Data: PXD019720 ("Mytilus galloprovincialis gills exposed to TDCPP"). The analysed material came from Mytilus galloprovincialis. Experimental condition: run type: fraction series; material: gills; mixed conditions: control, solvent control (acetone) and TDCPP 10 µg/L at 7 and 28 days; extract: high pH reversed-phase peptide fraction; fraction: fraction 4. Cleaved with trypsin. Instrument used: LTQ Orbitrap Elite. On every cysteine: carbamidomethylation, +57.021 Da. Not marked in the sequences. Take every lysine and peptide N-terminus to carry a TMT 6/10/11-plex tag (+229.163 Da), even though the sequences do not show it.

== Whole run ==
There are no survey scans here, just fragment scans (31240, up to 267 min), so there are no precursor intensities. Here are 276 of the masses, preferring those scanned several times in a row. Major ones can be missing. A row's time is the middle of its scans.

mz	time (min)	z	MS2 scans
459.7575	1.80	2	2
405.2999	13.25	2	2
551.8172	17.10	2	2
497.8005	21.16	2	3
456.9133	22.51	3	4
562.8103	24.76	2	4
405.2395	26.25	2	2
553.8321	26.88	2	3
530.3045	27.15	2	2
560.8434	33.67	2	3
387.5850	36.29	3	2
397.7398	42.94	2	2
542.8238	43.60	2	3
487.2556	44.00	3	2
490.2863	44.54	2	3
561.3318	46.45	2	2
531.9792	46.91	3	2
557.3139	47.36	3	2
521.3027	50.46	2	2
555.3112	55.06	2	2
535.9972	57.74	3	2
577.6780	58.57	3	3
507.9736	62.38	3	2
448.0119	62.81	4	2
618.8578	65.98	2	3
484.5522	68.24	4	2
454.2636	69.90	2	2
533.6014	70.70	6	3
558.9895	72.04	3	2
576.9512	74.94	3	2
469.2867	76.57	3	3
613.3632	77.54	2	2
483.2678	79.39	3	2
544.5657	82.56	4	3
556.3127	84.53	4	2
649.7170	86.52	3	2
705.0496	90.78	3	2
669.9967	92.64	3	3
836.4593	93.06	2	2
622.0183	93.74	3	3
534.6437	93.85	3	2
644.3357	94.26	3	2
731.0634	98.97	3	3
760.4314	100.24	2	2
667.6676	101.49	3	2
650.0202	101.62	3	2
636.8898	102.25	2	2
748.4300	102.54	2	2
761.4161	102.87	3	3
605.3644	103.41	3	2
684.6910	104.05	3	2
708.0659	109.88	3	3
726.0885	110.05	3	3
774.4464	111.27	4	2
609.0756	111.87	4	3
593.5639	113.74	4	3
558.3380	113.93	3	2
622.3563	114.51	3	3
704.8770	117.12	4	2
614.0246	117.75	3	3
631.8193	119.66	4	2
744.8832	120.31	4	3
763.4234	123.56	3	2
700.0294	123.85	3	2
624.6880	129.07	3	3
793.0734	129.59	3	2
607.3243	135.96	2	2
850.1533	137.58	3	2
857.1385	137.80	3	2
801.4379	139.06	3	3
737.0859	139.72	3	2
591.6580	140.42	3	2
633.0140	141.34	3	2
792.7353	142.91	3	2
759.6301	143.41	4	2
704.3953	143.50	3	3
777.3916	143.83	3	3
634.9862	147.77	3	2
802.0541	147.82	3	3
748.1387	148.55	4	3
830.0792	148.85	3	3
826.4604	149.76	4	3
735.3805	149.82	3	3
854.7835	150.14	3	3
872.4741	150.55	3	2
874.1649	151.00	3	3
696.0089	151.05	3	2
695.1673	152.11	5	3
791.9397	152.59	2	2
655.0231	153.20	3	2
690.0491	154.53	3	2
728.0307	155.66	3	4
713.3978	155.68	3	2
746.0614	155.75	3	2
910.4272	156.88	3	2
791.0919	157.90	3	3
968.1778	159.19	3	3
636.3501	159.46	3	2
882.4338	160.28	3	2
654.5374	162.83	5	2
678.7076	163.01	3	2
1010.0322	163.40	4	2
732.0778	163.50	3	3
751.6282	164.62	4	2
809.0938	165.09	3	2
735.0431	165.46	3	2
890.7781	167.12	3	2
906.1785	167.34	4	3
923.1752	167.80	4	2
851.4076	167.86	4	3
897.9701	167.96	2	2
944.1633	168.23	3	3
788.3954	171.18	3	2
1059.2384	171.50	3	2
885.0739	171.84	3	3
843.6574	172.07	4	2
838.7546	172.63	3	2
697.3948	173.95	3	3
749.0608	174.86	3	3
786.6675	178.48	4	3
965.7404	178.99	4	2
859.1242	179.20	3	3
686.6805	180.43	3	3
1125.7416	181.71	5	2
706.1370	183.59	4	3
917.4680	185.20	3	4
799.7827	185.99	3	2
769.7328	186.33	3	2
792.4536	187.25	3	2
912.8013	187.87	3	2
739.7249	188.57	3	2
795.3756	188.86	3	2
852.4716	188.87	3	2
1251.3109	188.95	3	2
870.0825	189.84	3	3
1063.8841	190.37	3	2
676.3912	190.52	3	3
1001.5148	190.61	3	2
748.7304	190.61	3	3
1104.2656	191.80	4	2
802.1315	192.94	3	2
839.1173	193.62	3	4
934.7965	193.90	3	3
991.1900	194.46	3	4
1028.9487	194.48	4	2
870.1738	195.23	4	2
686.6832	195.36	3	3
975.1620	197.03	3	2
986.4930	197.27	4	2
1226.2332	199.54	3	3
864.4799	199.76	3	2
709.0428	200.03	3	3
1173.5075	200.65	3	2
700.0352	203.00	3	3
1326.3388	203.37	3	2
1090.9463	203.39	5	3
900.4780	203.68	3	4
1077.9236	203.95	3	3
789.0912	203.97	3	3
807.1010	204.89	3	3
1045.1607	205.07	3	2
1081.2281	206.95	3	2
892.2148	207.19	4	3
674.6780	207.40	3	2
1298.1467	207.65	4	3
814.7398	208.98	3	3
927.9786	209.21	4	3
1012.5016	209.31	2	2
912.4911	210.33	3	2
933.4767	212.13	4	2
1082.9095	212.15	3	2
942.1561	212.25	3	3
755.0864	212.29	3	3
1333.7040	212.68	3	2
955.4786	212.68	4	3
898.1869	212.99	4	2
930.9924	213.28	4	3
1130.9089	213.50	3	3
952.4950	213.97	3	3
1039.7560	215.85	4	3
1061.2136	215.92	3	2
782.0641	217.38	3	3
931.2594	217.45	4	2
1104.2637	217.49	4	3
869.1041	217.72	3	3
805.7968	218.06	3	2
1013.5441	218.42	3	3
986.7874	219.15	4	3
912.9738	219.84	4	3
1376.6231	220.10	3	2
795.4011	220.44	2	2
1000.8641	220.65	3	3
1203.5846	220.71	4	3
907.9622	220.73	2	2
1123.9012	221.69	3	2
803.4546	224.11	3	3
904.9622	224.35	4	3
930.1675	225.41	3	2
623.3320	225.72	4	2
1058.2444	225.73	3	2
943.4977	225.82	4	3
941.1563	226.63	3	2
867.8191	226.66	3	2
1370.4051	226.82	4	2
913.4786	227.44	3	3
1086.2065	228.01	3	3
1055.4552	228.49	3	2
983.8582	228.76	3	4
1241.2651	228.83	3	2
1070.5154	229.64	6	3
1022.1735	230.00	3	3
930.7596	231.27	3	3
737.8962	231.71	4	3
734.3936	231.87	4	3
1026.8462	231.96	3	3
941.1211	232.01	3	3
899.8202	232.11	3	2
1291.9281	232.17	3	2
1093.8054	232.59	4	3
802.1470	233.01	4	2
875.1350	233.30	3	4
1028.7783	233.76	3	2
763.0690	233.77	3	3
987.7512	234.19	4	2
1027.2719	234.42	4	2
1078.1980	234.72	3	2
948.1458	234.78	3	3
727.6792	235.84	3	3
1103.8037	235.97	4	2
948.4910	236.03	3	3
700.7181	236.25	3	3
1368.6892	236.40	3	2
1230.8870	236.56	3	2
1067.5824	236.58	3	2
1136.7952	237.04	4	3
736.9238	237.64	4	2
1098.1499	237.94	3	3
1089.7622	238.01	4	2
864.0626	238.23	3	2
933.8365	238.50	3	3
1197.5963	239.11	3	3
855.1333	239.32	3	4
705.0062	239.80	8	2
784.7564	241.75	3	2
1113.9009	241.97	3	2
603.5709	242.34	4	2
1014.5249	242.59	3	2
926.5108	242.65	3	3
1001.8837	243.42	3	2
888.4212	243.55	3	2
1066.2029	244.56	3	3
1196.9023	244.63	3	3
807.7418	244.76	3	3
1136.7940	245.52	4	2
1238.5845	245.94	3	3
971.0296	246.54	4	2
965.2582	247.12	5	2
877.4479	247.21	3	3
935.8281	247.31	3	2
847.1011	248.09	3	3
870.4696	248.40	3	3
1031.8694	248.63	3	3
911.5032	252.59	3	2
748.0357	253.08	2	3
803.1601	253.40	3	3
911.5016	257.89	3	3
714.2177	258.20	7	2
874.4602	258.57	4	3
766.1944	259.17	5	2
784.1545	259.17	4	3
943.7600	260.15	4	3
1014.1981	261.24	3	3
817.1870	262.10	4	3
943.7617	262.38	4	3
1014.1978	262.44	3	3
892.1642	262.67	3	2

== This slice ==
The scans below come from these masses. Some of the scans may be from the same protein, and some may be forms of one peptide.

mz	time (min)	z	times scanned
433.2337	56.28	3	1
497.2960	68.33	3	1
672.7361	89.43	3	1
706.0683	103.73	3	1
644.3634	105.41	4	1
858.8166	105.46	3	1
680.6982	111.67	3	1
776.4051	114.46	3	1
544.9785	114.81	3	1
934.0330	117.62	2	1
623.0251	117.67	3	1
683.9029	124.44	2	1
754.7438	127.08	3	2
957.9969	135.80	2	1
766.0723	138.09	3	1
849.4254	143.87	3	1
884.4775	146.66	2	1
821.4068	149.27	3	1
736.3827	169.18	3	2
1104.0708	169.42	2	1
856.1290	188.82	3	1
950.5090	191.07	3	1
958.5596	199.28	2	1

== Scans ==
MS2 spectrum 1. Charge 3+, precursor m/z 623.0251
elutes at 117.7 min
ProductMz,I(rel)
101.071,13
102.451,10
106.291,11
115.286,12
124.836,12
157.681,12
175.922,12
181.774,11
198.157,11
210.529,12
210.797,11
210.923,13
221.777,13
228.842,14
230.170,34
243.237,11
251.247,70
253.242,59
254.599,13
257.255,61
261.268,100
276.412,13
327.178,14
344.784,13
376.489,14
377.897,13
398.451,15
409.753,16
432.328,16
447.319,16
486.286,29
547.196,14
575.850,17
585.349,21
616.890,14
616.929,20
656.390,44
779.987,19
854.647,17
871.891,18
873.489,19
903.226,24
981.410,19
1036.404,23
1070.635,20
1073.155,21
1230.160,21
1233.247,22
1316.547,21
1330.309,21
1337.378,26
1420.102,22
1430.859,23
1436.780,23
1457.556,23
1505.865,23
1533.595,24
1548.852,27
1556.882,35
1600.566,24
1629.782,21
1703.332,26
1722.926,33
Assignment: QQVAPLQATEVANIR 0.90
Source protein: Dynein heavy chain, axonemal (MGAL_10B063050, A0A8B6DPS1)
Ions assigned:
| m/z | ion |
|---|---|
| 101.07 | Q immonium |
| 230.17 | tag ion |
| 486.29 | b2 |
| 585.35 | b3 |
| 656.39 | b4 |
| 873.49 | y8 |

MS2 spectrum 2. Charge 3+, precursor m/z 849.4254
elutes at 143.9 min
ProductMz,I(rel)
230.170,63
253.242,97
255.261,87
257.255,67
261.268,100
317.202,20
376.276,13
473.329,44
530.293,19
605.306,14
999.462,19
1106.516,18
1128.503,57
Assignment: SYFGEGEEPREWEFTPK 0.90
Source protein: Dynein heavy chain, axonemal (MGAL_10B063050, A0A8B6DPS1)
Ions assigned:
| m/z | ion |
|---|---|
| 230.17 | tag ion |
| 317.20 | b1 |
| 376.28 | y1 |
| 473.33 | y2 |
| 999.46 | b7 |
| 1128.50 | b8 |

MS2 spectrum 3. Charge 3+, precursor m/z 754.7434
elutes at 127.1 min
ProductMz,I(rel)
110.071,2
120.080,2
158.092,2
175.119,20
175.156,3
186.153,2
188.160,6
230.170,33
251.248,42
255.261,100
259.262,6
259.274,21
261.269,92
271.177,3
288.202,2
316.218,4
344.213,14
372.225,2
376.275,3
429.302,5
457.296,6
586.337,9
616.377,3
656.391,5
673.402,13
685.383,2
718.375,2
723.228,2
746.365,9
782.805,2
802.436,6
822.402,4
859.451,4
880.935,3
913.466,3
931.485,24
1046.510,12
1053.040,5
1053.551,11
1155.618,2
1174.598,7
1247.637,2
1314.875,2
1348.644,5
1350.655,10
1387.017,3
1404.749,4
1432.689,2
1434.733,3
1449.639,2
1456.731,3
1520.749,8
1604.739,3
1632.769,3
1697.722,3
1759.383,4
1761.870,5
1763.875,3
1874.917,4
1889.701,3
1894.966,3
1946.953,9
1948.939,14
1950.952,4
Assignment: NIECLKDEEGNLTIR 0.99
Source protein: Small heat shock protein 24.1 (G3GAE5)
Ions assigned:
| m/z | ion |
|---|---|
| 158.09 | y1-NH3 |
| 175.12 | y1 |
| 230.17 | tag ion |
| 271.18 | y2-NH3 |
| 288.20 | y2 |
| 316.22 | a1 |
| 344.21 | b1 |
| 372.23 | y3-NH3 |
| 429.30 | a2 |
| 457.30 | b2 |
| 586.34 | b3 |
| 616.38 | y5 |
| 673.40 | y6 |
| 718.38 | a4 |
| 746.37 | b4 |
| 802.44 | y7 |
| 859.45 | b5 |
| 880.94 | b11^2+ |
| 913.47 | y8-H2O |
| 931.49 | y8 |
| 1046.51 | y9 |

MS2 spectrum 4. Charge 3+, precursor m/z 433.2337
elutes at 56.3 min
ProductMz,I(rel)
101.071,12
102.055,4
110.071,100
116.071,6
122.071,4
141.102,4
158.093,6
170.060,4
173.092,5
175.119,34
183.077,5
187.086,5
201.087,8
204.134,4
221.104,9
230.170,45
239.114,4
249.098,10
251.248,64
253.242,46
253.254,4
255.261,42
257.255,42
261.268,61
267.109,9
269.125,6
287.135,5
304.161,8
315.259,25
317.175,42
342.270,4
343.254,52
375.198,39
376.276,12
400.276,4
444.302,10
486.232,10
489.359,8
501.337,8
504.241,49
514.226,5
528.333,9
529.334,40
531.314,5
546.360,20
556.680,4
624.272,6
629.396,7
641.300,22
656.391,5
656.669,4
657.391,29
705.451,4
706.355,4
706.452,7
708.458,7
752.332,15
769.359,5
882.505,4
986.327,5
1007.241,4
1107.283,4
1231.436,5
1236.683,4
Assignment: LWQHEAER 0.99
Source protein: Dynein heavy chain, axonemal (MGAL_10B063050, A0A8B6DPS1)
Ions assigned:
| m/z | ion |
|---|---|
| 101.07 | Q immonium |
| 102.06 | E immonium |
| 110.07 | H immonium |
| 158.09 | y1-NH3 |
| 173.09 | internal-EA-CO |
| 175.12 | y1 |
| 183.08 | internal-EA-H2O |
| 201.09 | internal-EA |
| 230.17 | tag ion |
| 239.11 | internal-HE-CO |
| 249.10 | internal-HE-H2O |
| 267.11 | internal-HE |
| 287.14 | y2-NH3 |
| 304.16 | y2 |
| 315.26 | a1 |
| 343.25 | b1 |
| 375.20 | y3 |
| 486.23 | y4-H2O |
| 501.34 | a2 |
| 504.24 | y4 |
| 529.33 | b2 |
| 624.27 | y5-NH3 |
| 629.40 | a3 |
| 641.30 | y5 |
| 657.39 | b3 |
| 752.33 | y6-NH3 |
| 769.36 | y6 |

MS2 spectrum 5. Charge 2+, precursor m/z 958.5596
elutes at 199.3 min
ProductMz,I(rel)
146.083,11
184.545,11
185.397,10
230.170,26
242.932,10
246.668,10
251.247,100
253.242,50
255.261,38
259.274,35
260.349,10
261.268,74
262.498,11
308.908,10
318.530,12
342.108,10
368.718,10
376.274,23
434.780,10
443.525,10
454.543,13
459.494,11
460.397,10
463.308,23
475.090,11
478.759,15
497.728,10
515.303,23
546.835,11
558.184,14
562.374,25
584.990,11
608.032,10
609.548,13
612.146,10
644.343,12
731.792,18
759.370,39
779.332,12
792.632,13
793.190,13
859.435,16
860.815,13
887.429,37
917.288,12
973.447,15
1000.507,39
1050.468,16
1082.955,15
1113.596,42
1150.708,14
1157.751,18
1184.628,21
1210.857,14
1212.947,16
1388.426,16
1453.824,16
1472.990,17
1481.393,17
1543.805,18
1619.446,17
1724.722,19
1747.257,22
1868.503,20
Assignment: DGLEDQLLAAVVSK 0.99
Source protein: Dynein heavy chain, axonemal (MGAL_10B063050, A0A8B6DPS1)
Ions assigned:
| m/z | ion |
|---|---|
| 230.17 | tag ion |
| 376.27 | y1 |
| 463.31 | y2 |
| 515.30 | b3 |
| 562.37 | y3 |
| 644.34 | b4 |
| 759.37 | b5 |
| 859.44 | a6 |
| 887.43 | b6 |
| 1000.51 | b7 |
| 1113.60 | b8 |
| 1157.75 | y9 |
| 1184.63 | b9 |

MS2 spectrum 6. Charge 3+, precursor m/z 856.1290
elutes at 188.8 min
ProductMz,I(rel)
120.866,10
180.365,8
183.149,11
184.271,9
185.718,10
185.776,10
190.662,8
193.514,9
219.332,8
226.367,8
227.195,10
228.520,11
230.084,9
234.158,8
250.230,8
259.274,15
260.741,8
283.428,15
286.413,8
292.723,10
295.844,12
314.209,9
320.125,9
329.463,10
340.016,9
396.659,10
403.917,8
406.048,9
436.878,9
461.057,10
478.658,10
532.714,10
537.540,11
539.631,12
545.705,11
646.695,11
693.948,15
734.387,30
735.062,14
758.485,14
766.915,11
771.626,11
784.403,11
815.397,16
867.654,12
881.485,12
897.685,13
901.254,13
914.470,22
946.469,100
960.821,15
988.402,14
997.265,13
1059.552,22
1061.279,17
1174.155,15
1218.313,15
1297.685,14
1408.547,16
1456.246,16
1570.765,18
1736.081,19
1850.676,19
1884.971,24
Assignment: FELDPDIPLQAALVHTAETTR 0.90
Source protein: a variant or close relative of Dynein heavy chain, axonemal (MGAL_10B063050, A0A8B6DPS1)
Ions assigned:
| m/z | ion |
|---|---|
| 734.39 | b4 |
| 815.40 | y7 |
| 914.47 | y8 |
| 946.47 | b6 |
| 1059.55 | b7 |
| 1297.69 | y12 |

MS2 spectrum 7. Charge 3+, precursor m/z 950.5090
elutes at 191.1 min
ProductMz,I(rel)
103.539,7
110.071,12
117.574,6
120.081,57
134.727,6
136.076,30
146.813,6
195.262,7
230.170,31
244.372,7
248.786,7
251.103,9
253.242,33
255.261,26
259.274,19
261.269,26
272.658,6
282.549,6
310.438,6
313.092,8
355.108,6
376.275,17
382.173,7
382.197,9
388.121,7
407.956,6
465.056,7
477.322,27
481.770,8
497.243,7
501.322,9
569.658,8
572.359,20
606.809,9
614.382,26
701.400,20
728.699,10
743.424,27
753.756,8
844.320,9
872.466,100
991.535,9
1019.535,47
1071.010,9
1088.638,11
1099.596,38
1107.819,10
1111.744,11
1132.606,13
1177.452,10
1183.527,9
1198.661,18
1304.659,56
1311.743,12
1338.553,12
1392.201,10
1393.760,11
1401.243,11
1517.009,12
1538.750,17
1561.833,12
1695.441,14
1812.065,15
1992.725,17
Assignment: LSAAEGNFLGDYALVENLEHTK 0.99
Source protein: Dynein heavy chain, axonemal (MGAL_10B063050, A0A8B6DPS1)
Ions assigned:
| m/z | ion |
|---|---|
| 110.07 | H immonium |
| 120.08 | F immonium |
| 136.08 | Y immonium |
| 230.17 | tag ion |
| 376.28 | y1 |
| 477.32 | y2 |
| 501.32 | b3 |
| 572.36 | b4 |
| 614.38 | y3 |
| 701.40 | b5 |
| 743.42 | y4 |
| 872.47 | b7 |
| 991.54 | a8 |
| 1019.54 | b8 |
| 1099.60 | y7 |
| 1198.66 | y8 |
| 1304.66 | b11 |
| 1311.74 | y9 |

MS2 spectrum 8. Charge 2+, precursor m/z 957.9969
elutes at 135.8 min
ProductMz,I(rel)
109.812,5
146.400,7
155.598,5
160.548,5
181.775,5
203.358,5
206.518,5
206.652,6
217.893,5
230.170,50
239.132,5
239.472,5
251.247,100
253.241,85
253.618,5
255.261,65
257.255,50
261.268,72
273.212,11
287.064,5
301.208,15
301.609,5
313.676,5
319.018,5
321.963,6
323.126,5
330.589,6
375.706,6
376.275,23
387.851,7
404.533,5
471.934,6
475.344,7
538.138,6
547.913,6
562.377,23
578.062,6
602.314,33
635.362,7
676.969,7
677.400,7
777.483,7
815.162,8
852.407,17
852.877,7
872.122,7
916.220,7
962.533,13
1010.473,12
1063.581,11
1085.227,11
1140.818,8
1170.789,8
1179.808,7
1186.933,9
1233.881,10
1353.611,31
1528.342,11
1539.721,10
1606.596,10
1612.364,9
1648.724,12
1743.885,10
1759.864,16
Assignment: AWDSYTGVEDSVK 0.99
Source protein: Dynein heavy chain, axonemal (MGAL_10B063050, A0A8B6DPS1)
Ions assigned:
| m/z | ion |
|---|---|
| 230.17 | tag ion |
| 273.21 | a1 |
| 301.21 | b1 |
| 376.28 | y1 |
| 475.34 | y2 |
| 562.38 | y3 |
| 602.31 | b3 |
| 677.40 | y4 |
| 852.41 | b5 |
| 962.53 | y7 |
| 1010.47 | b7 |
| 1063.58 | y8 |
| 1353.61 | b10 |
| 1539.72 | b12 |

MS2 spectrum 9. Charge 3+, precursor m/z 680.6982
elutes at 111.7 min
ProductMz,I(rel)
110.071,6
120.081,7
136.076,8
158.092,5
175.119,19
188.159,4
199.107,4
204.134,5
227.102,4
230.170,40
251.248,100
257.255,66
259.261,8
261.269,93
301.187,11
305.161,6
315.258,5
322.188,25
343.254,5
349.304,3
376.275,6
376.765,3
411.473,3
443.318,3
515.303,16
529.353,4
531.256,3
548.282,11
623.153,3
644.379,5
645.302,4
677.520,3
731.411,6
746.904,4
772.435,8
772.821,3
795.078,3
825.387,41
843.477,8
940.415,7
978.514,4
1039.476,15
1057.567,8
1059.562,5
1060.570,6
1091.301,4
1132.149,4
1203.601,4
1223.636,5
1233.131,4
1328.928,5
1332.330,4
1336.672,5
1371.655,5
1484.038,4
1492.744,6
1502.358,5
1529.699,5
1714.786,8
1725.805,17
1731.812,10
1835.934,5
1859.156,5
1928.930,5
Assignment: IGDKEVDYNPEFR 0.99
Source protein: a variant or close relative of Dynein heavy chain, axonemal (MGAL_10B063050, A0A8B6DPS1)
Ions assigned:
| m/z | ion |
|---|---|
| 120.08 | F immonium |
| 136.08 | Y immonium |
| 158.09 | y1-NH3 |
| 175.12 | y1 |
| 230.17 | tag ion |
| 305.16 | y2-NH3 |
| 315.26 | a1 |
| 322.19 | y2 |
| 343.25 | b1 |
| 515.30 | b3 |
| 531.26 | y4-NH3 |
| 548.28 | y4 |
| 645.30 | y5-NH3 |
| 746.90 | b9^2+ |
| 825.39 | y6 |
| 940.42 | y7 |
| 1039.48 | y8 |

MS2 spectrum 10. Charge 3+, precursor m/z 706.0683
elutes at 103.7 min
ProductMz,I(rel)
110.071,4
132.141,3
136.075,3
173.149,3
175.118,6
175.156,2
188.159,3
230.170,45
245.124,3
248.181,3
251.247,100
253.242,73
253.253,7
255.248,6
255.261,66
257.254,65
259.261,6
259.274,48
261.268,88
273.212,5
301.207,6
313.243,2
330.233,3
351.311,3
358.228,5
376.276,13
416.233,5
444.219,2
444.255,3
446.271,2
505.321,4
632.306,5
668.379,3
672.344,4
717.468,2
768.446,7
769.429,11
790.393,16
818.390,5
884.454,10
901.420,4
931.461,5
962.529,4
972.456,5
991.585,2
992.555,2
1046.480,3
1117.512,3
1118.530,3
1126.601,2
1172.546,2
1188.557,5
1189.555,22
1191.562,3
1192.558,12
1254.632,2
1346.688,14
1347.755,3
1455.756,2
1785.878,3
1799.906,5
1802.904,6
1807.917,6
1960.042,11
Assignment: QFKEQIDTYEK 0.90
Source protein: Dynein heavy chain, axonemal (MGAL_10B063050, A0A8B6DPS1)
Ions assigned:
| m/z | ion |
|---|---|
| 136.08 | Y immonium |
| 230.17 | tag ion |
| 330.23 | a1 |
| 358.23 | b1 |
| 376.28 | y1 |
| 505.32 | y2 |
| 668.38 | y3 |
| 769.43 | y4 |
| 884.45 | y5 |
| 991.59 | b4 |
| 1254.63 | y8 |
| 1347.76 | b7 |

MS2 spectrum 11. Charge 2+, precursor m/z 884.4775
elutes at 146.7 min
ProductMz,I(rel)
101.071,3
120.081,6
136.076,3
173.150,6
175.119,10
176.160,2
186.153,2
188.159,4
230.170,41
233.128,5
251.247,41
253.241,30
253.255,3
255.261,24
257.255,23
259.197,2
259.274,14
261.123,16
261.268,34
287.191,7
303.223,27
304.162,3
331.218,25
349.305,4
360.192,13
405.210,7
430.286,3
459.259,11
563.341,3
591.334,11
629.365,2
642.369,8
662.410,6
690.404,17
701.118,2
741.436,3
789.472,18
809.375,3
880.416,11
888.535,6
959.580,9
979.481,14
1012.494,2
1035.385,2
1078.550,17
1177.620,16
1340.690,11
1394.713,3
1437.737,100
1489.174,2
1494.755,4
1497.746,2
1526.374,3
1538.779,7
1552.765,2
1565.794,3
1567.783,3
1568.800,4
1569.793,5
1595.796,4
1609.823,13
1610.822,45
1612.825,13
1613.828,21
Assignment: TPYVVVAFQETER 0.99
Source protein: Dynein heavy chain, axonemal (MGAL_10B063050, A0A8B6DPS1)
Ions assigned:
| m/z | ion |
|---|---|
| 101.07 | Q immonium |
| 120.08 | F immonium |
| 136.08 | Y immonium |
| 175.12 | y1 |
| 230.17 | tag ion |
| 233.13 | internal-PY-CO |
| 261.12 | internal-PY |
| 303.22 | a1 |
| 304.16 | y2 |
| 331.22 | b1 |
| 360.19 | internal-PYV |
| 405.21 | y3 |
| 459.26 | internal-PYVV |
| 563.34 | a3 |
| 591.33 | b3 |
| 629.37 | internal-PYVVVA |
| 662.41 | a4 |
| 690.40 | b4 |
| 789.47 | b5 |
| 809.38 | y6 |
| 880.42 | y7 |
| 888.54 | b6 |
| 959.58 | b7 |
| 979.48 | y8 |
| 1078.55 | y9 |
| 1177.62 | y10 |
| 1340.69 | y11 |
| 1437.74 | y12 |

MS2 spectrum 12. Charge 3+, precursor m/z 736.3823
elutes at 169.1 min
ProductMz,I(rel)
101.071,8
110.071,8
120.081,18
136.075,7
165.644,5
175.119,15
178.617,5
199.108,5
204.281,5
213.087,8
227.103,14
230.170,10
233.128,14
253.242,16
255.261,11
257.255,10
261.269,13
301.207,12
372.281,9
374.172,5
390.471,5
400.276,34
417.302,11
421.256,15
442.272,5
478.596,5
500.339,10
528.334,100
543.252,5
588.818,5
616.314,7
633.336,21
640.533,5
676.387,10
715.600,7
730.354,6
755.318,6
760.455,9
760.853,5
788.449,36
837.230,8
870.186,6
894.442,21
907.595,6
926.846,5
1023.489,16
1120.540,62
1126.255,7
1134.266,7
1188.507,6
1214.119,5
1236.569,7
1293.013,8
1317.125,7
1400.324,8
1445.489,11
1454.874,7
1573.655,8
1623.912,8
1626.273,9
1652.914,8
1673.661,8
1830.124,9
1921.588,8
Assignment: AVQPYLADPEFNPDFVR 0.99
Source protein: a variant or close relative of Dynein heavy chain, axonemal (MGAL_10B063050, A0A8B6DPS1)
Ions assigned:
| m/z | ion |
|---|---|
| 101.07 | Q immonium |
| 120.08 | F immonium |
| 136.08 | Y immonium |
| 175.12 | y1 |
| 199.11 | internal-PE-CO |
| 213.09 | internal-DP |
| 227.10 | internal-PE |
| 230.17 | tag ion |
| 301.21 | b1 |
| 372.28 | a2 |
| 374.17 | internal-PEF |
| 400.28 | b2 |
| 421.26 | y3 |
| 500.34 | a3 |
| 528.33 | b3 |
| 616.31 | y5-NH3 |
| 633.34 | y5 |
| 730.35 | y6-NH3 |
| 760.46 | a5 |
| 788.45 | b5 |
| 894.44 | y7 |
| 1023.49 | y8 |
| 1120.54 | y9 |

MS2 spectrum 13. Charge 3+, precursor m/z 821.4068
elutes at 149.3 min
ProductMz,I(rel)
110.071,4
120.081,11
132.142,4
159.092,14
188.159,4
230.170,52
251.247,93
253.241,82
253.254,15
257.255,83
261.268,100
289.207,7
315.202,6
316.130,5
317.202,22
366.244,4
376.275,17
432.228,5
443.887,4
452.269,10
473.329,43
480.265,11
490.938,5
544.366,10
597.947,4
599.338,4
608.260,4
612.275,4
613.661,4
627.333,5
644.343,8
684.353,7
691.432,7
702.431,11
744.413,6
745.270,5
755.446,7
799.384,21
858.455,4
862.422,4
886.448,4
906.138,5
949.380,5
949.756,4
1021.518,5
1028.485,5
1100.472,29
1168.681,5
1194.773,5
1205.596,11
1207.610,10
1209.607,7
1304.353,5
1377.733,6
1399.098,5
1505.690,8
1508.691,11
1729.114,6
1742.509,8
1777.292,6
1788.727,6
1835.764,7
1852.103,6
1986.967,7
Assignment: SYFGDGEDAREWEFAPK 0.99
Source protein: a variant or close relative of Dynein heavy chain, axonemal (MGAL_10B063050, A0A8B6DPS1)
Ions assigned:
| m/z | ion |
|---|---|
| 120.08 | F immonium |
| 159.09 | W immonium |
| 230.17 | tag ion |
| 289.21 | a1 |
| 317.20 | b1 |
| 376.28 | y1 |
| 452.27 | a2 |
| 473.33 | y2 |
| 480.27 | b2 |
| 544.37 | y3 |
| 599.34 | a3 |
| 627.33 | b3 |
| 684.35 | b4 |
| 691.43 | y4 |
| 799.38 | b5 |
| 1100.47 | b8 |

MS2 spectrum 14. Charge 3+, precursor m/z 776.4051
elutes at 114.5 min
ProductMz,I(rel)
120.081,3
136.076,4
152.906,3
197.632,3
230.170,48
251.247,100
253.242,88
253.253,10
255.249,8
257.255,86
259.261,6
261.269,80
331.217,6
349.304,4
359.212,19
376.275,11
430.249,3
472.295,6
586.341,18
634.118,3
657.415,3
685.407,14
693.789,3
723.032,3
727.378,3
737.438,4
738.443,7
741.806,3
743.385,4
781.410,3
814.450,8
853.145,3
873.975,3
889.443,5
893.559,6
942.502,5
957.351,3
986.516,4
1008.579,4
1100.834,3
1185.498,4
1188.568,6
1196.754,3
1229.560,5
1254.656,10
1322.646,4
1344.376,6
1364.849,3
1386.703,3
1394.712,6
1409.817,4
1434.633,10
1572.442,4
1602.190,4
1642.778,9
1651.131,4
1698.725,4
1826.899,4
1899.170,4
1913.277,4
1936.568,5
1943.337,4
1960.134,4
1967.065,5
Assignment: EINVEQMDMDCKK 0.99
Source protein: Dynein heavy chain, axonemal (MGAL_10B063050, A0A8B6DPS1)
Ions assigned:
| m/z | ion |
|---|---|
| 230.17 | tag ion |
| 331.22 | a1 |
| 359.21 | b1 |
| 376.28 | y1 |
| 472.30 | b2 |
| 586.34 | b3 |
| 657.42 | a4 |
| 685.41 | b4 |
| 814.45 | b5 |
| 893.56 | y3 |
| 942.50 | b6 |
| 1008.58 | y4 |
| 1188.57 | b8 |
| 1254.66 | y6 |
| 1434.63 | b10 |
| 1642.78 | y9 |

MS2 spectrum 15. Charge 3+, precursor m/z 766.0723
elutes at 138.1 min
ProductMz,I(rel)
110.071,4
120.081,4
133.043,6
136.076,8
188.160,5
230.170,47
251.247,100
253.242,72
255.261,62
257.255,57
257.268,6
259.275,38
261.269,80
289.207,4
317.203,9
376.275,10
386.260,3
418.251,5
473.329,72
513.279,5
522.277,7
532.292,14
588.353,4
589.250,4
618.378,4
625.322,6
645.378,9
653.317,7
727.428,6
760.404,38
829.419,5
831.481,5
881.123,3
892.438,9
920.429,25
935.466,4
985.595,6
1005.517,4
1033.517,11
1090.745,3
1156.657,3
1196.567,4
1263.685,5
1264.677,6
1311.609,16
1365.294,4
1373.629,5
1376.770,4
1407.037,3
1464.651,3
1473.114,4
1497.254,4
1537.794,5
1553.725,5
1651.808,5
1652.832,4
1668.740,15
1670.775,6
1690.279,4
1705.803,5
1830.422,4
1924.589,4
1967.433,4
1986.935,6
Assignment: STNLDCIYDQLRDPK 0.99
Source protein: Dynein heavy chain, axonemal (MGAL_10B063050, A0A8B6DPS1)
Ions assigned:
| m/z | ion |
|---|---|
| 133.04 | C(cam) immonium |
| 136.08 | Y immonium |
| 230.17 | tag ion |
| 289.21 | a1 |
| 317.20 | b1 |
| 376.28 | y1 |
| 418.25 | b2 |
| 473.33 | y2 |
| 513.28 | internal-DQLR |
| 532.29 | b3 |
| 588.35 | y3 |
| 645.38 | b4 |
| 727.43 | y4-NH3 |
| 760.40 | b5 |
| 892.44 | a6 |
| 920.43 | b6 |
| 985.60 | y6 |
| 1005.52 | a7 |
| 1033.52 | b7 |
| 1196.57 | b8 |
| 1263.69 | y8 |
| 1311.61 | b9 |
| 1376.77 | y9 |

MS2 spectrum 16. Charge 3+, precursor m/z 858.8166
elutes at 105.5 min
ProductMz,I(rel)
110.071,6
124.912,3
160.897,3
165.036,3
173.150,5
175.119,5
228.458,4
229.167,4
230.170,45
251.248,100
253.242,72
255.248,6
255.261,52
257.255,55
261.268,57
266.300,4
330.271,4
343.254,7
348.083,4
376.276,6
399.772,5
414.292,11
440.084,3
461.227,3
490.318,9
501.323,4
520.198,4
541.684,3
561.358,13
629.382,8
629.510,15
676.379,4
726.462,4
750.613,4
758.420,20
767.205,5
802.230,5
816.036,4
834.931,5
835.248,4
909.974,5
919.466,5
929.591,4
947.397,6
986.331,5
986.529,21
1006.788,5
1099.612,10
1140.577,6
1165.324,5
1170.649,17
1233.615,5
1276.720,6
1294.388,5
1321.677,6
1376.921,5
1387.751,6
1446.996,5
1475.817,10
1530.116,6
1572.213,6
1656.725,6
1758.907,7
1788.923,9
Assignment: LASQEVELAQKNEDANK 0.99
Source protein: Dynein heavy chain, axonemal (MGAL_10B063050, A0A8B6DPS1)
Ions assigned:
| m/z | ion |
|---|---|
| 230.17 | tag ion |
| 343.25 | b1 |
| 376.28 | y1 |
| 414.29 | b2 |
| 490.32 | y2 |
| 501.32 | b3 |
| 561.36 | y3 |
| 629.38 | b4 |
| 676.38 | y4 |
| 758.42 | b5 |
| 919.47 | y6 |
| 986.53 | b7 |
| 1099.61 | b8 |
| 1170.65 | b9 |
| 1276.72 | y7 |
| 1387.75 | y8-NH3 |
| 1475.82 | y9 |

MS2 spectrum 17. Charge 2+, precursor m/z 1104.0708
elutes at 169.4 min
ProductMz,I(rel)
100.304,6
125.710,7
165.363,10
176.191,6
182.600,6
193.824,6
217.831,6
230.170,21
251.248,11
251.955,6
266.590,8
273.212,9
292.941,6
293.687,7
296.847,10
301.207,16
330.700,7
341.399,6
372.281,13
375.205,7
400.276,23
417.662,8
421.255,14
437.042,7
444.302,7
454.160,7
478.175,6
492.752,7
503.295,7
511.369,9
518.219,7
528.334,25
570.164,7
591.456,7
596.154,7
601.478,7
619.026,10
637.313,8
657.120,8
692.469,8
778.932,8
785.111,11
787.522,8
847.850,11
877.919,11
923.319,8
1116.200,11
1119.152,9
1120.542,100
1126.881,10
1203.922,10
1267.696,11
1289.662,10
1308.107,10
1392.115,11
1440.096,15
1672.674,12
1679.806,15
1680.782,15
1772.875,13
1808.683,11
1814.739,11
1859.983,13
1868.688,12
The same neutral mass as scan 12, in a different charge state and at about the same time. The peaks in common include that scan's b1, b2, b3, y3 and y9.
Assignment: AVQPYLADPEFNPDFVR 0.90
Source protein: a variant or close relative of Dynein heavy chain, axonemal (MGAL_10B063050, A0A8B6DPS1)
Ions assigned:
| m/z | ion |
|---|---|
| 230.17 | tag ion |
| 273.21 | a1 |
| 301.21 | b1 |
| 372.28 | a2 |
| 400.28 | b2 |
| 421.26 | y3 |
| 528.33 | b3 |
| 1120.54 | y9 |
| 1679.81 | y14 |

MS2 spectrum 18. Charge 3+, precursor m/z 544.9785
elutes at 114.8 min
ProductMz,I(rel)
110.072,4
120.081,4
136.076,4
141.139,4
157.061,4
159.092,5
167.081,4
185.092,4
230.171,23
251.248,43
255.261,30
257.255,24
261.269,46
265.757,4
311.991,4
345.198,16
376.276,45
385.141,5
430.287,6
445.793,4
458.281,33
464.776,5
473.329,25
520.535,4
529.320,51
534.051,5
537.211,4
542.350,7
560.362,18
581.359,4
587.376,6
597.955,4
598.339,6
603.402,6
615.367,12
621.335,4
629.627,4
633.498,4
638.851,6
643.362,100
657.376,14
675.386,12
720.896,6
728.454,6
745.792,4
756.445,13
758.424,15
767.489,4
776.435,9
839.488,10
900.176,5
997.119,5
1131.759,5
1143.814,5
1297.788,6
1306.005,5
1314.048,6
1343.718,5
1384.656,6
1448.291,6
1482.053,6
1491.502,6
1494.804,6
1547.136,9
Assignment: DLANLTTDSPK 0.99
Source protein: Dynein heavy chain, axonemal (MGAL_10B063050, A0A8B6DPS1)
Ions assigned:
| m/z | ion |
|---|---|
| 167.08 | internal-SP-H2O |
| 185.09 | internal-SP |
| 230.17 | tag ion |
| 345.20 | b1 |
| 376.28 | y1 |
| 430.29 | a2 |
| 458.28 | b2 |
| 473.33 | y2 |
| 529.32 | b3 |
| 542.35 | y3-H2O |
| 560.36 | y3 |
| 615.37 | a4 |
| 643.36 | b4 |
| 657.38 | y4-H2O |
| 675.39 | y4 |
| 728.45 | a5 |
| 756.45 | b5 |
| 758.42 | y5-H2O |
| 776.44 | y5 |
| 839.49 | b6-H2O |

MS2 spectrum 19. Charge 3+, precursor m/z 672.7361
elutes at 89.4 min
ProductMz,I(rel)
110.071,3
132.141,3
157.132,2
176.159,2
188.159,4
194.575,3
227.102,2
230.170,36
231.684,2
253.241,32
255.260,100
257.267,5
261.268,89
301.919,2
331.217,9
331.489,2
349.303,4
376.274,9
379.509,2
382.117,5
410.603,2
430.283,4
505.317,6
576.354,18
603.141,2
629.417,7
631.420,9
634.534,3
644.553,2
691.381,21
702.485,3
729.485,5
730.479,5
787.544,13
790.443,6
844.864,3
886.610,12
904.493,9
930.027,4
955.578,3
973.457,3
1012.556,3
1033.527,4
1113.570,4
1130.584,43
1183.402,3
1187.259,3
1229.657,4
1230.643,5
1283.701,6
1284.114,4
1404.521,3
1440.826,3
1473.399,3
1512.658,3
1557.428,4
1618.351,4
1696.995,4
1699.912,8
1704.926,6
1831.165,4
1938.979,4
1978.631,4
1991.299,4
Assignment: TVKVPENVDAEK 0.99
Source protein: Small heat shock protein 24.1 (G3GAE5)
Ions assigned:
| m/z | ion |
|---|---|
| 230.17 | tag ion |
| 331.22 | b1 |
| 376.27 | y1 |
| 430.28 | b2 |
| 505.32 | y2 |
| 576.35 | y3 |
| 691.38 | y4 |
| 787.54 | b3 |
| 790.44 | y5 |
| 886.61 | b4 |
| 904.49 | y6 |
| 1033.53 | y7 |
| 1113.57 | y8-NH3 |
| 1130.58 | y8 |
| 1229.66 | y9 |
| 1440.83 | b9 |

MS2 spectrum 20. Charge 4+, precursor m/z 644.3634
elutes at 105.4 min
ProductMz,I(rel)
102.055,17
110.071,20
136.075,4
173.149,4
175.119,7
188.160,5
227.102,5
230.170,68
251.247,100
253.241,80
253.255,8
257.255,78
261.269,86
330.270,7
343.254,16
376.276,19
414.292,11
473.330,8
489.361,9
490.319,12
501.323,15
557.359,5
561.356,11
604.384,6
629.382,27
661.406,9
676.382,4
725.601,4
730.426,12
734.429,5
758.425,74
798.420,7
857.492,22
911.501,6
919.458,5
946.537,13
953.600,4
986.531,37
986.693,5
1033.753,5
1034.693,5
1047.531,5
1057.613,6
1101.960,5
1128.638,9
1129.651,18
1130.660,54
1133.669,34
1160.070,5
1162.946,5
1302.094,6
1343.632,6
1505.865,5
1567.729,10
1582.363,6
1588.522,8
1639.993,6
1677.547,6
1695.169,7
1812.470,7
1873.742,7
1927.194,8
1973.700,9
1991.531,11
The same neutral mass as scan 16, at another charge and at about the same time. Shared peaks include that scan's b3, b4, b5, b7, y1, y2, y3 and y4.
Assignment: LASQEVELAQKNEDANK 0.99
Source protein: Dynein heavy chain, axonemal (MGAL_10B063050, A0A8B6DPS1)
Ions assigned:
| m/z | ion |
|---|---|
| 102.06 | E immonium |
| 230.17 | tag ion |
| 343.25 | b1 |
| 376.28 | y1 |
| 414.29 | b2 |
| 473.33 | a3 |
| 490.32 | y2 |
| 501.32 | b3 |
| 557.36 | internal-AQK |
| 561.36 | y3 |
| 629.38 | b4 |
| 676.38 | y4 |
| 730.43 | a5 |
| 758.43 | b5 |
| 857.49 | b6 |
| 986.53 | b7 |

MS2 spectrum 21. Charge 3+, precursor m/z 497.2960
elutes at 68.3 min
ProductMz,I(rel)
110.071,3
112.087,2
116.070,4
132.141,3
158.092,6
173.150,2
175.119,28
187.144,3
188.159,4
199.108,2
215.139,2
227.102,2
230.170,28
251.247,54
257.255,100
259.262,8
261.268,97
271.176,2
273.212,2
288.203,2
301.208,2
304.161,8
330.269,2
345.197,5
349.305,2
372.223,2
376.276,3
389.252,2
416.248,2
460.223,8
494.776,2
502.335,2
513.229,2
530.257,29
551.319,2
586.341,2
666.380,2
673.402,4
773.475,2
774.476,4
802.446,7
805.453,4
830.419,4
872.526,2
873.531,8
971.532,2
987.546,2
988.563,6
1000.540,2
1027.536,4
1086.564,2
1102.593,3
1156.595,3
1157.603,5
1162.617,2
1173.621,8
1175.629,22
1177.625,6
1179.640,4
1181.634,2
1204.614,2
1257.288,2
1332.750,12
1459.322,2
Assignment: DDKGNLTIR 0.90
Source protein: a variant or close relative of Small heat shock protein 24.1 (G3GAE5)
Ions assigned:
| m/z | ion |
|---|---|
| 112.09 | R-NH3 immonium |
| 158.09 | y1-NH3 |
| 175.12 | y1 |
| 230.17 | tag ion |
| 271.18 | y2-NH3 |
| 288.20 | y2 |
| 345.20 | b1 |
| 372.22 | y3-NH3 |
| 389.25 | y3 |
| 460.22 | b2 |
| 494.78 | b5^2+ |
| 502.34 | y4 |
| 551.32 | b6^2+ |
| 673.40 | y6 |

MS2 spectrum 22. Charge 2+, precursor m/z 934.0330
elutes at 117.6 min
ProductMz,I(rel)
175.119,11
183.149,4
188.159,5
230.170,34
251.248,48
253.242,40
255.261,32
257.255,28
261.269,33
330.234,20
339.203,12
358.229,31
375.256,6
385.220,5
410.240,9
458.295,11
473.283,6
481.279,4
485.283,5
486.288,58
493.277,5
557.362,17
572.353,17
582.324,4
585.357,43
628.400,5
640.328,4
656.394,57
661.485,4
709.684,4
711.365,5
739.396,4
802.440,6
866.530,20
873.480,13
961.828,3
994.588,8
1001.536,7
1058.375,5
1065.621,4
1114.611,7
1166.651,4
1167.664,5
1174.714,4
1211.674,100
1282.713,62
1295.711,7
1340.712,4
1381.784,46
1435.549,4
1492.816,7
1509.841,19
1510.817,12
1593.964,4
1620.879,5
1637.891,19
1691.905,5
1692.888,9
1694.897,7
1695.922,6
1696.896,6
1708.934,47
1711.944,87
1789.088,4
The same neutral mass as scan 1, at another charge and at about the same time. Shared peaks include that scan's b2, b3, b4 and y8.
Assignment: QQVAPLQATEVANIR 0.99
Source protein: Dynein heavy chain, axonemal (MGAL_10B063050, A0A8B6DPS1)
Ions assigned:
| m/z | ion |
|---|---|
| 175.12 | y1 |
| 230.17 | tag ion |
| 330.23 | a1 |
| 339.20 | internal-PLQ |
| 358.23 | b1 |
| 385.22 | y3-NH3 |
| 410.24 | internal-APLQ |
| 458.30 | a2 |
| 473.28 | y4 |
| 486.29 | b2 |
| 557.36 | a3 |
| 572.35 | y5 |
| 585.36 | b3 |
| 628.40 | a4 |
| 640.33 | internal-PLQATE |
| 656.39 | b4 |
| 802.44 | y7 |
| 866.53 | b6 |
| 873.48 | y8 |
| 994.59 | b7 |
| 1001.54 | y9 |
| 1065.62 | b8 |
| 1114.61 | y10 |
| 1211.67 | y11 |
| 1282.71 | y12 |
| 1295.71 | b10 |
| 1381.78 | y13 |
| 1492.82 | y14-NH3 |
| 1509.84 | y14 |

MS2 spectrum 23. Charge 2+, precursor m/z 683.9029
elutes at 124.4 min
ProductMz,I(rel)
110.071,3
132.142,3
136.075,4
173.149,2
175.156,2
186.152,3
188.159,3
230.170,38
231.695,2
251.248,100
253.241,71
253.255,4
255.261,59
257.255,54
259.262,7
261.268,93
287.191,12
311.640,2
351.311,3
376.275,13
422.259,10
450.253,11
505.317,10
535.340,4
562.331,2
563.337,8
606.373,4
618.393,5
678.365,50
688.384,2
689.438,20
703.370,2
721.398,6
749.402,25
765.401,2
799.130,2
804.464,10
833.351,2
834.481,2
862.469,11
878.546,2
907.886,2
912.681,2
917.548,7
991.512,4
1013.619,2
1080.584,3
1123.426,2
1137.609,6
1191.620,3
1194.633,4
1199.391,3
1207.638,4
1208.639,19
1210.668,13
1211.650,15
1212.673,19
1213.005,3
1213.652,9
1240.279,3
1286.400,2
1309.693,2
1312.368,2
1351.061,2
Assignment: GYLDAIEK 0.99
Source protein: Dynein heavy chain, axonemal (MGAL_10B063050, A0A8B6DPS1)
Ions assigned:
| m/z | ion |
|---|---|
| 136.08 | Y immonium |
| 230.17 | tag ion |
| 287.19 | b1 |
| 376.28 | y1 |
| 422.26 | a2 |
| 450.25 | b2 |
| 505.32 | y2 |
| 535.34 | a3 |
| 563.34 | b3 |
| 678.37 | b4 |
| 689.44 | y4 |
| 749.40 | b5 |
| 804.46 | y5 |
| 917.55 | y6 |

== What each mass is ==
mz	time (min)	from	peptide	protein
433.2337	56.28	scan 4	LWQHEAER	Dynein heavy chain, axonemal (A0A8B6DPS1)
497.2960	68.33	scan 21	DDKGNLTIR	a variant or close relative of Small heat shock protein 24.1 (G3GAE5)
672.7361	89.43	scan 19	TVKVPENVDAEK	Small heat shock protein 24.1 (G3GAE5)
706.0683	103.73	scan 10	QFKEQIDTYEK	Dynein heavy chain, axonemal (A0A8B6DPS1)
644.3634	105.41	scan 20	LASQEVELAQKNEDANK	Dynein heavy chain, axonemal (A0A8B6DPS1)
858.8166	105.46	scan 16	LASQEVELAQKNEDANK	Dynein heavy chain, axonemal (A0A8B6DPS1)
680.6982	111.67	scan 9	IGDKEVDYNPEFR	a variant or close relative of Dynein heavy chain, axonemal (A0A8B6DPS1)
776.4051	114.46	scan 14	EINVEQMDMDCKK	Dynein heavy chain, axonemal (A0A8B6DPS1)
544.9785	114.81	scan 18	DLANLTTDSPK	Dynein heavy chain, axonemal (A0A8B6DPS1)
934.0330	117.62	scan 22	QQVAPLQATEVANIR	Dynein heavy chain, axonemal (A0A8B6DPS1)
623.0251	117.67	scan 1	QQVAPLQATEVANIR	Dynein heavy chain, axonemal (A0A8B6DPS1)
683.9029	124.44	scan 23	GYLDAIEK	Dynein heavy chain, axonemal (A0A8B6DPS1)
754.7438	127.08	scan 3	NIECLKDEEGNLTIR	Small heat shock protein 24.1 (G3GAE5)
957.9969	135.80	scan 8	AWDSYTGVEDSVK	Dynein heavy chain, axonemal (A0A8B6DPS1)
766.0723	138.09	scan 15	STNLDCIYDQLRDPK	Dynein heavy chain, axonemal (A0A8B6DPS1)
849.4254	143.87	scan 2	SYFGEGEEPREWEFTPK	Dynein heavy chain, axonemal (A0A8B6DPS1)
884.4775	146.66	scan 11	TPYVVVAFQETER	Dynein heavy chain, axonemal (A0A8B6DPS1)
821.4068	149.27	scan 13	SYFGDGEDAREWEFAPK	a variant or close relative of Dynein heavy chain, axonemal (A0A8B6DPS1)
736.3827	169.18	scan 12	AVQPYLADPEFNPDFVR	a variant or close relative of Dynein heavy chain, axonemal (A0A8B6DPS1)
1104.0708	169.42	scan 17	AVQPYLADPEFNPDFVR	a variant or close relative of Dynein heavy chain, axonemal (A0A8B6DPS1)
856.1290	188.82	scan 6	FELDPDIPLQAALVHTAETTR	a variant or close relative of Dynein heavy chain, axonemal (A0A8B6DPS1)
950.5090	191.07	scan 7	LSAAEGNFLGDYALVENLEHTK	Dynein heavy chain, axonemal (A0A8B6DPS1)
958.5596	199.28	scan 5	DGLEDQLLAAVVSK	Dynein heavy chain, axonemal (A0A8B6DPS1)

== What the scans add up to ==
- Scans 1, 2, 4, 5, 6, 7, 8, 9, 10, 11, 12, 13, 14, 15, 16, 17, 18, 20, 22 and 23: 17 peptides of Dynein heavy chain, axonemal (MGAL_10B063050, A0A8B6DPS1) or of its close relatives.
- Scans 3, 19 and 21: 3 peptides of Small heat shock protein 24.1 (G3GAE5) or of its close relatives.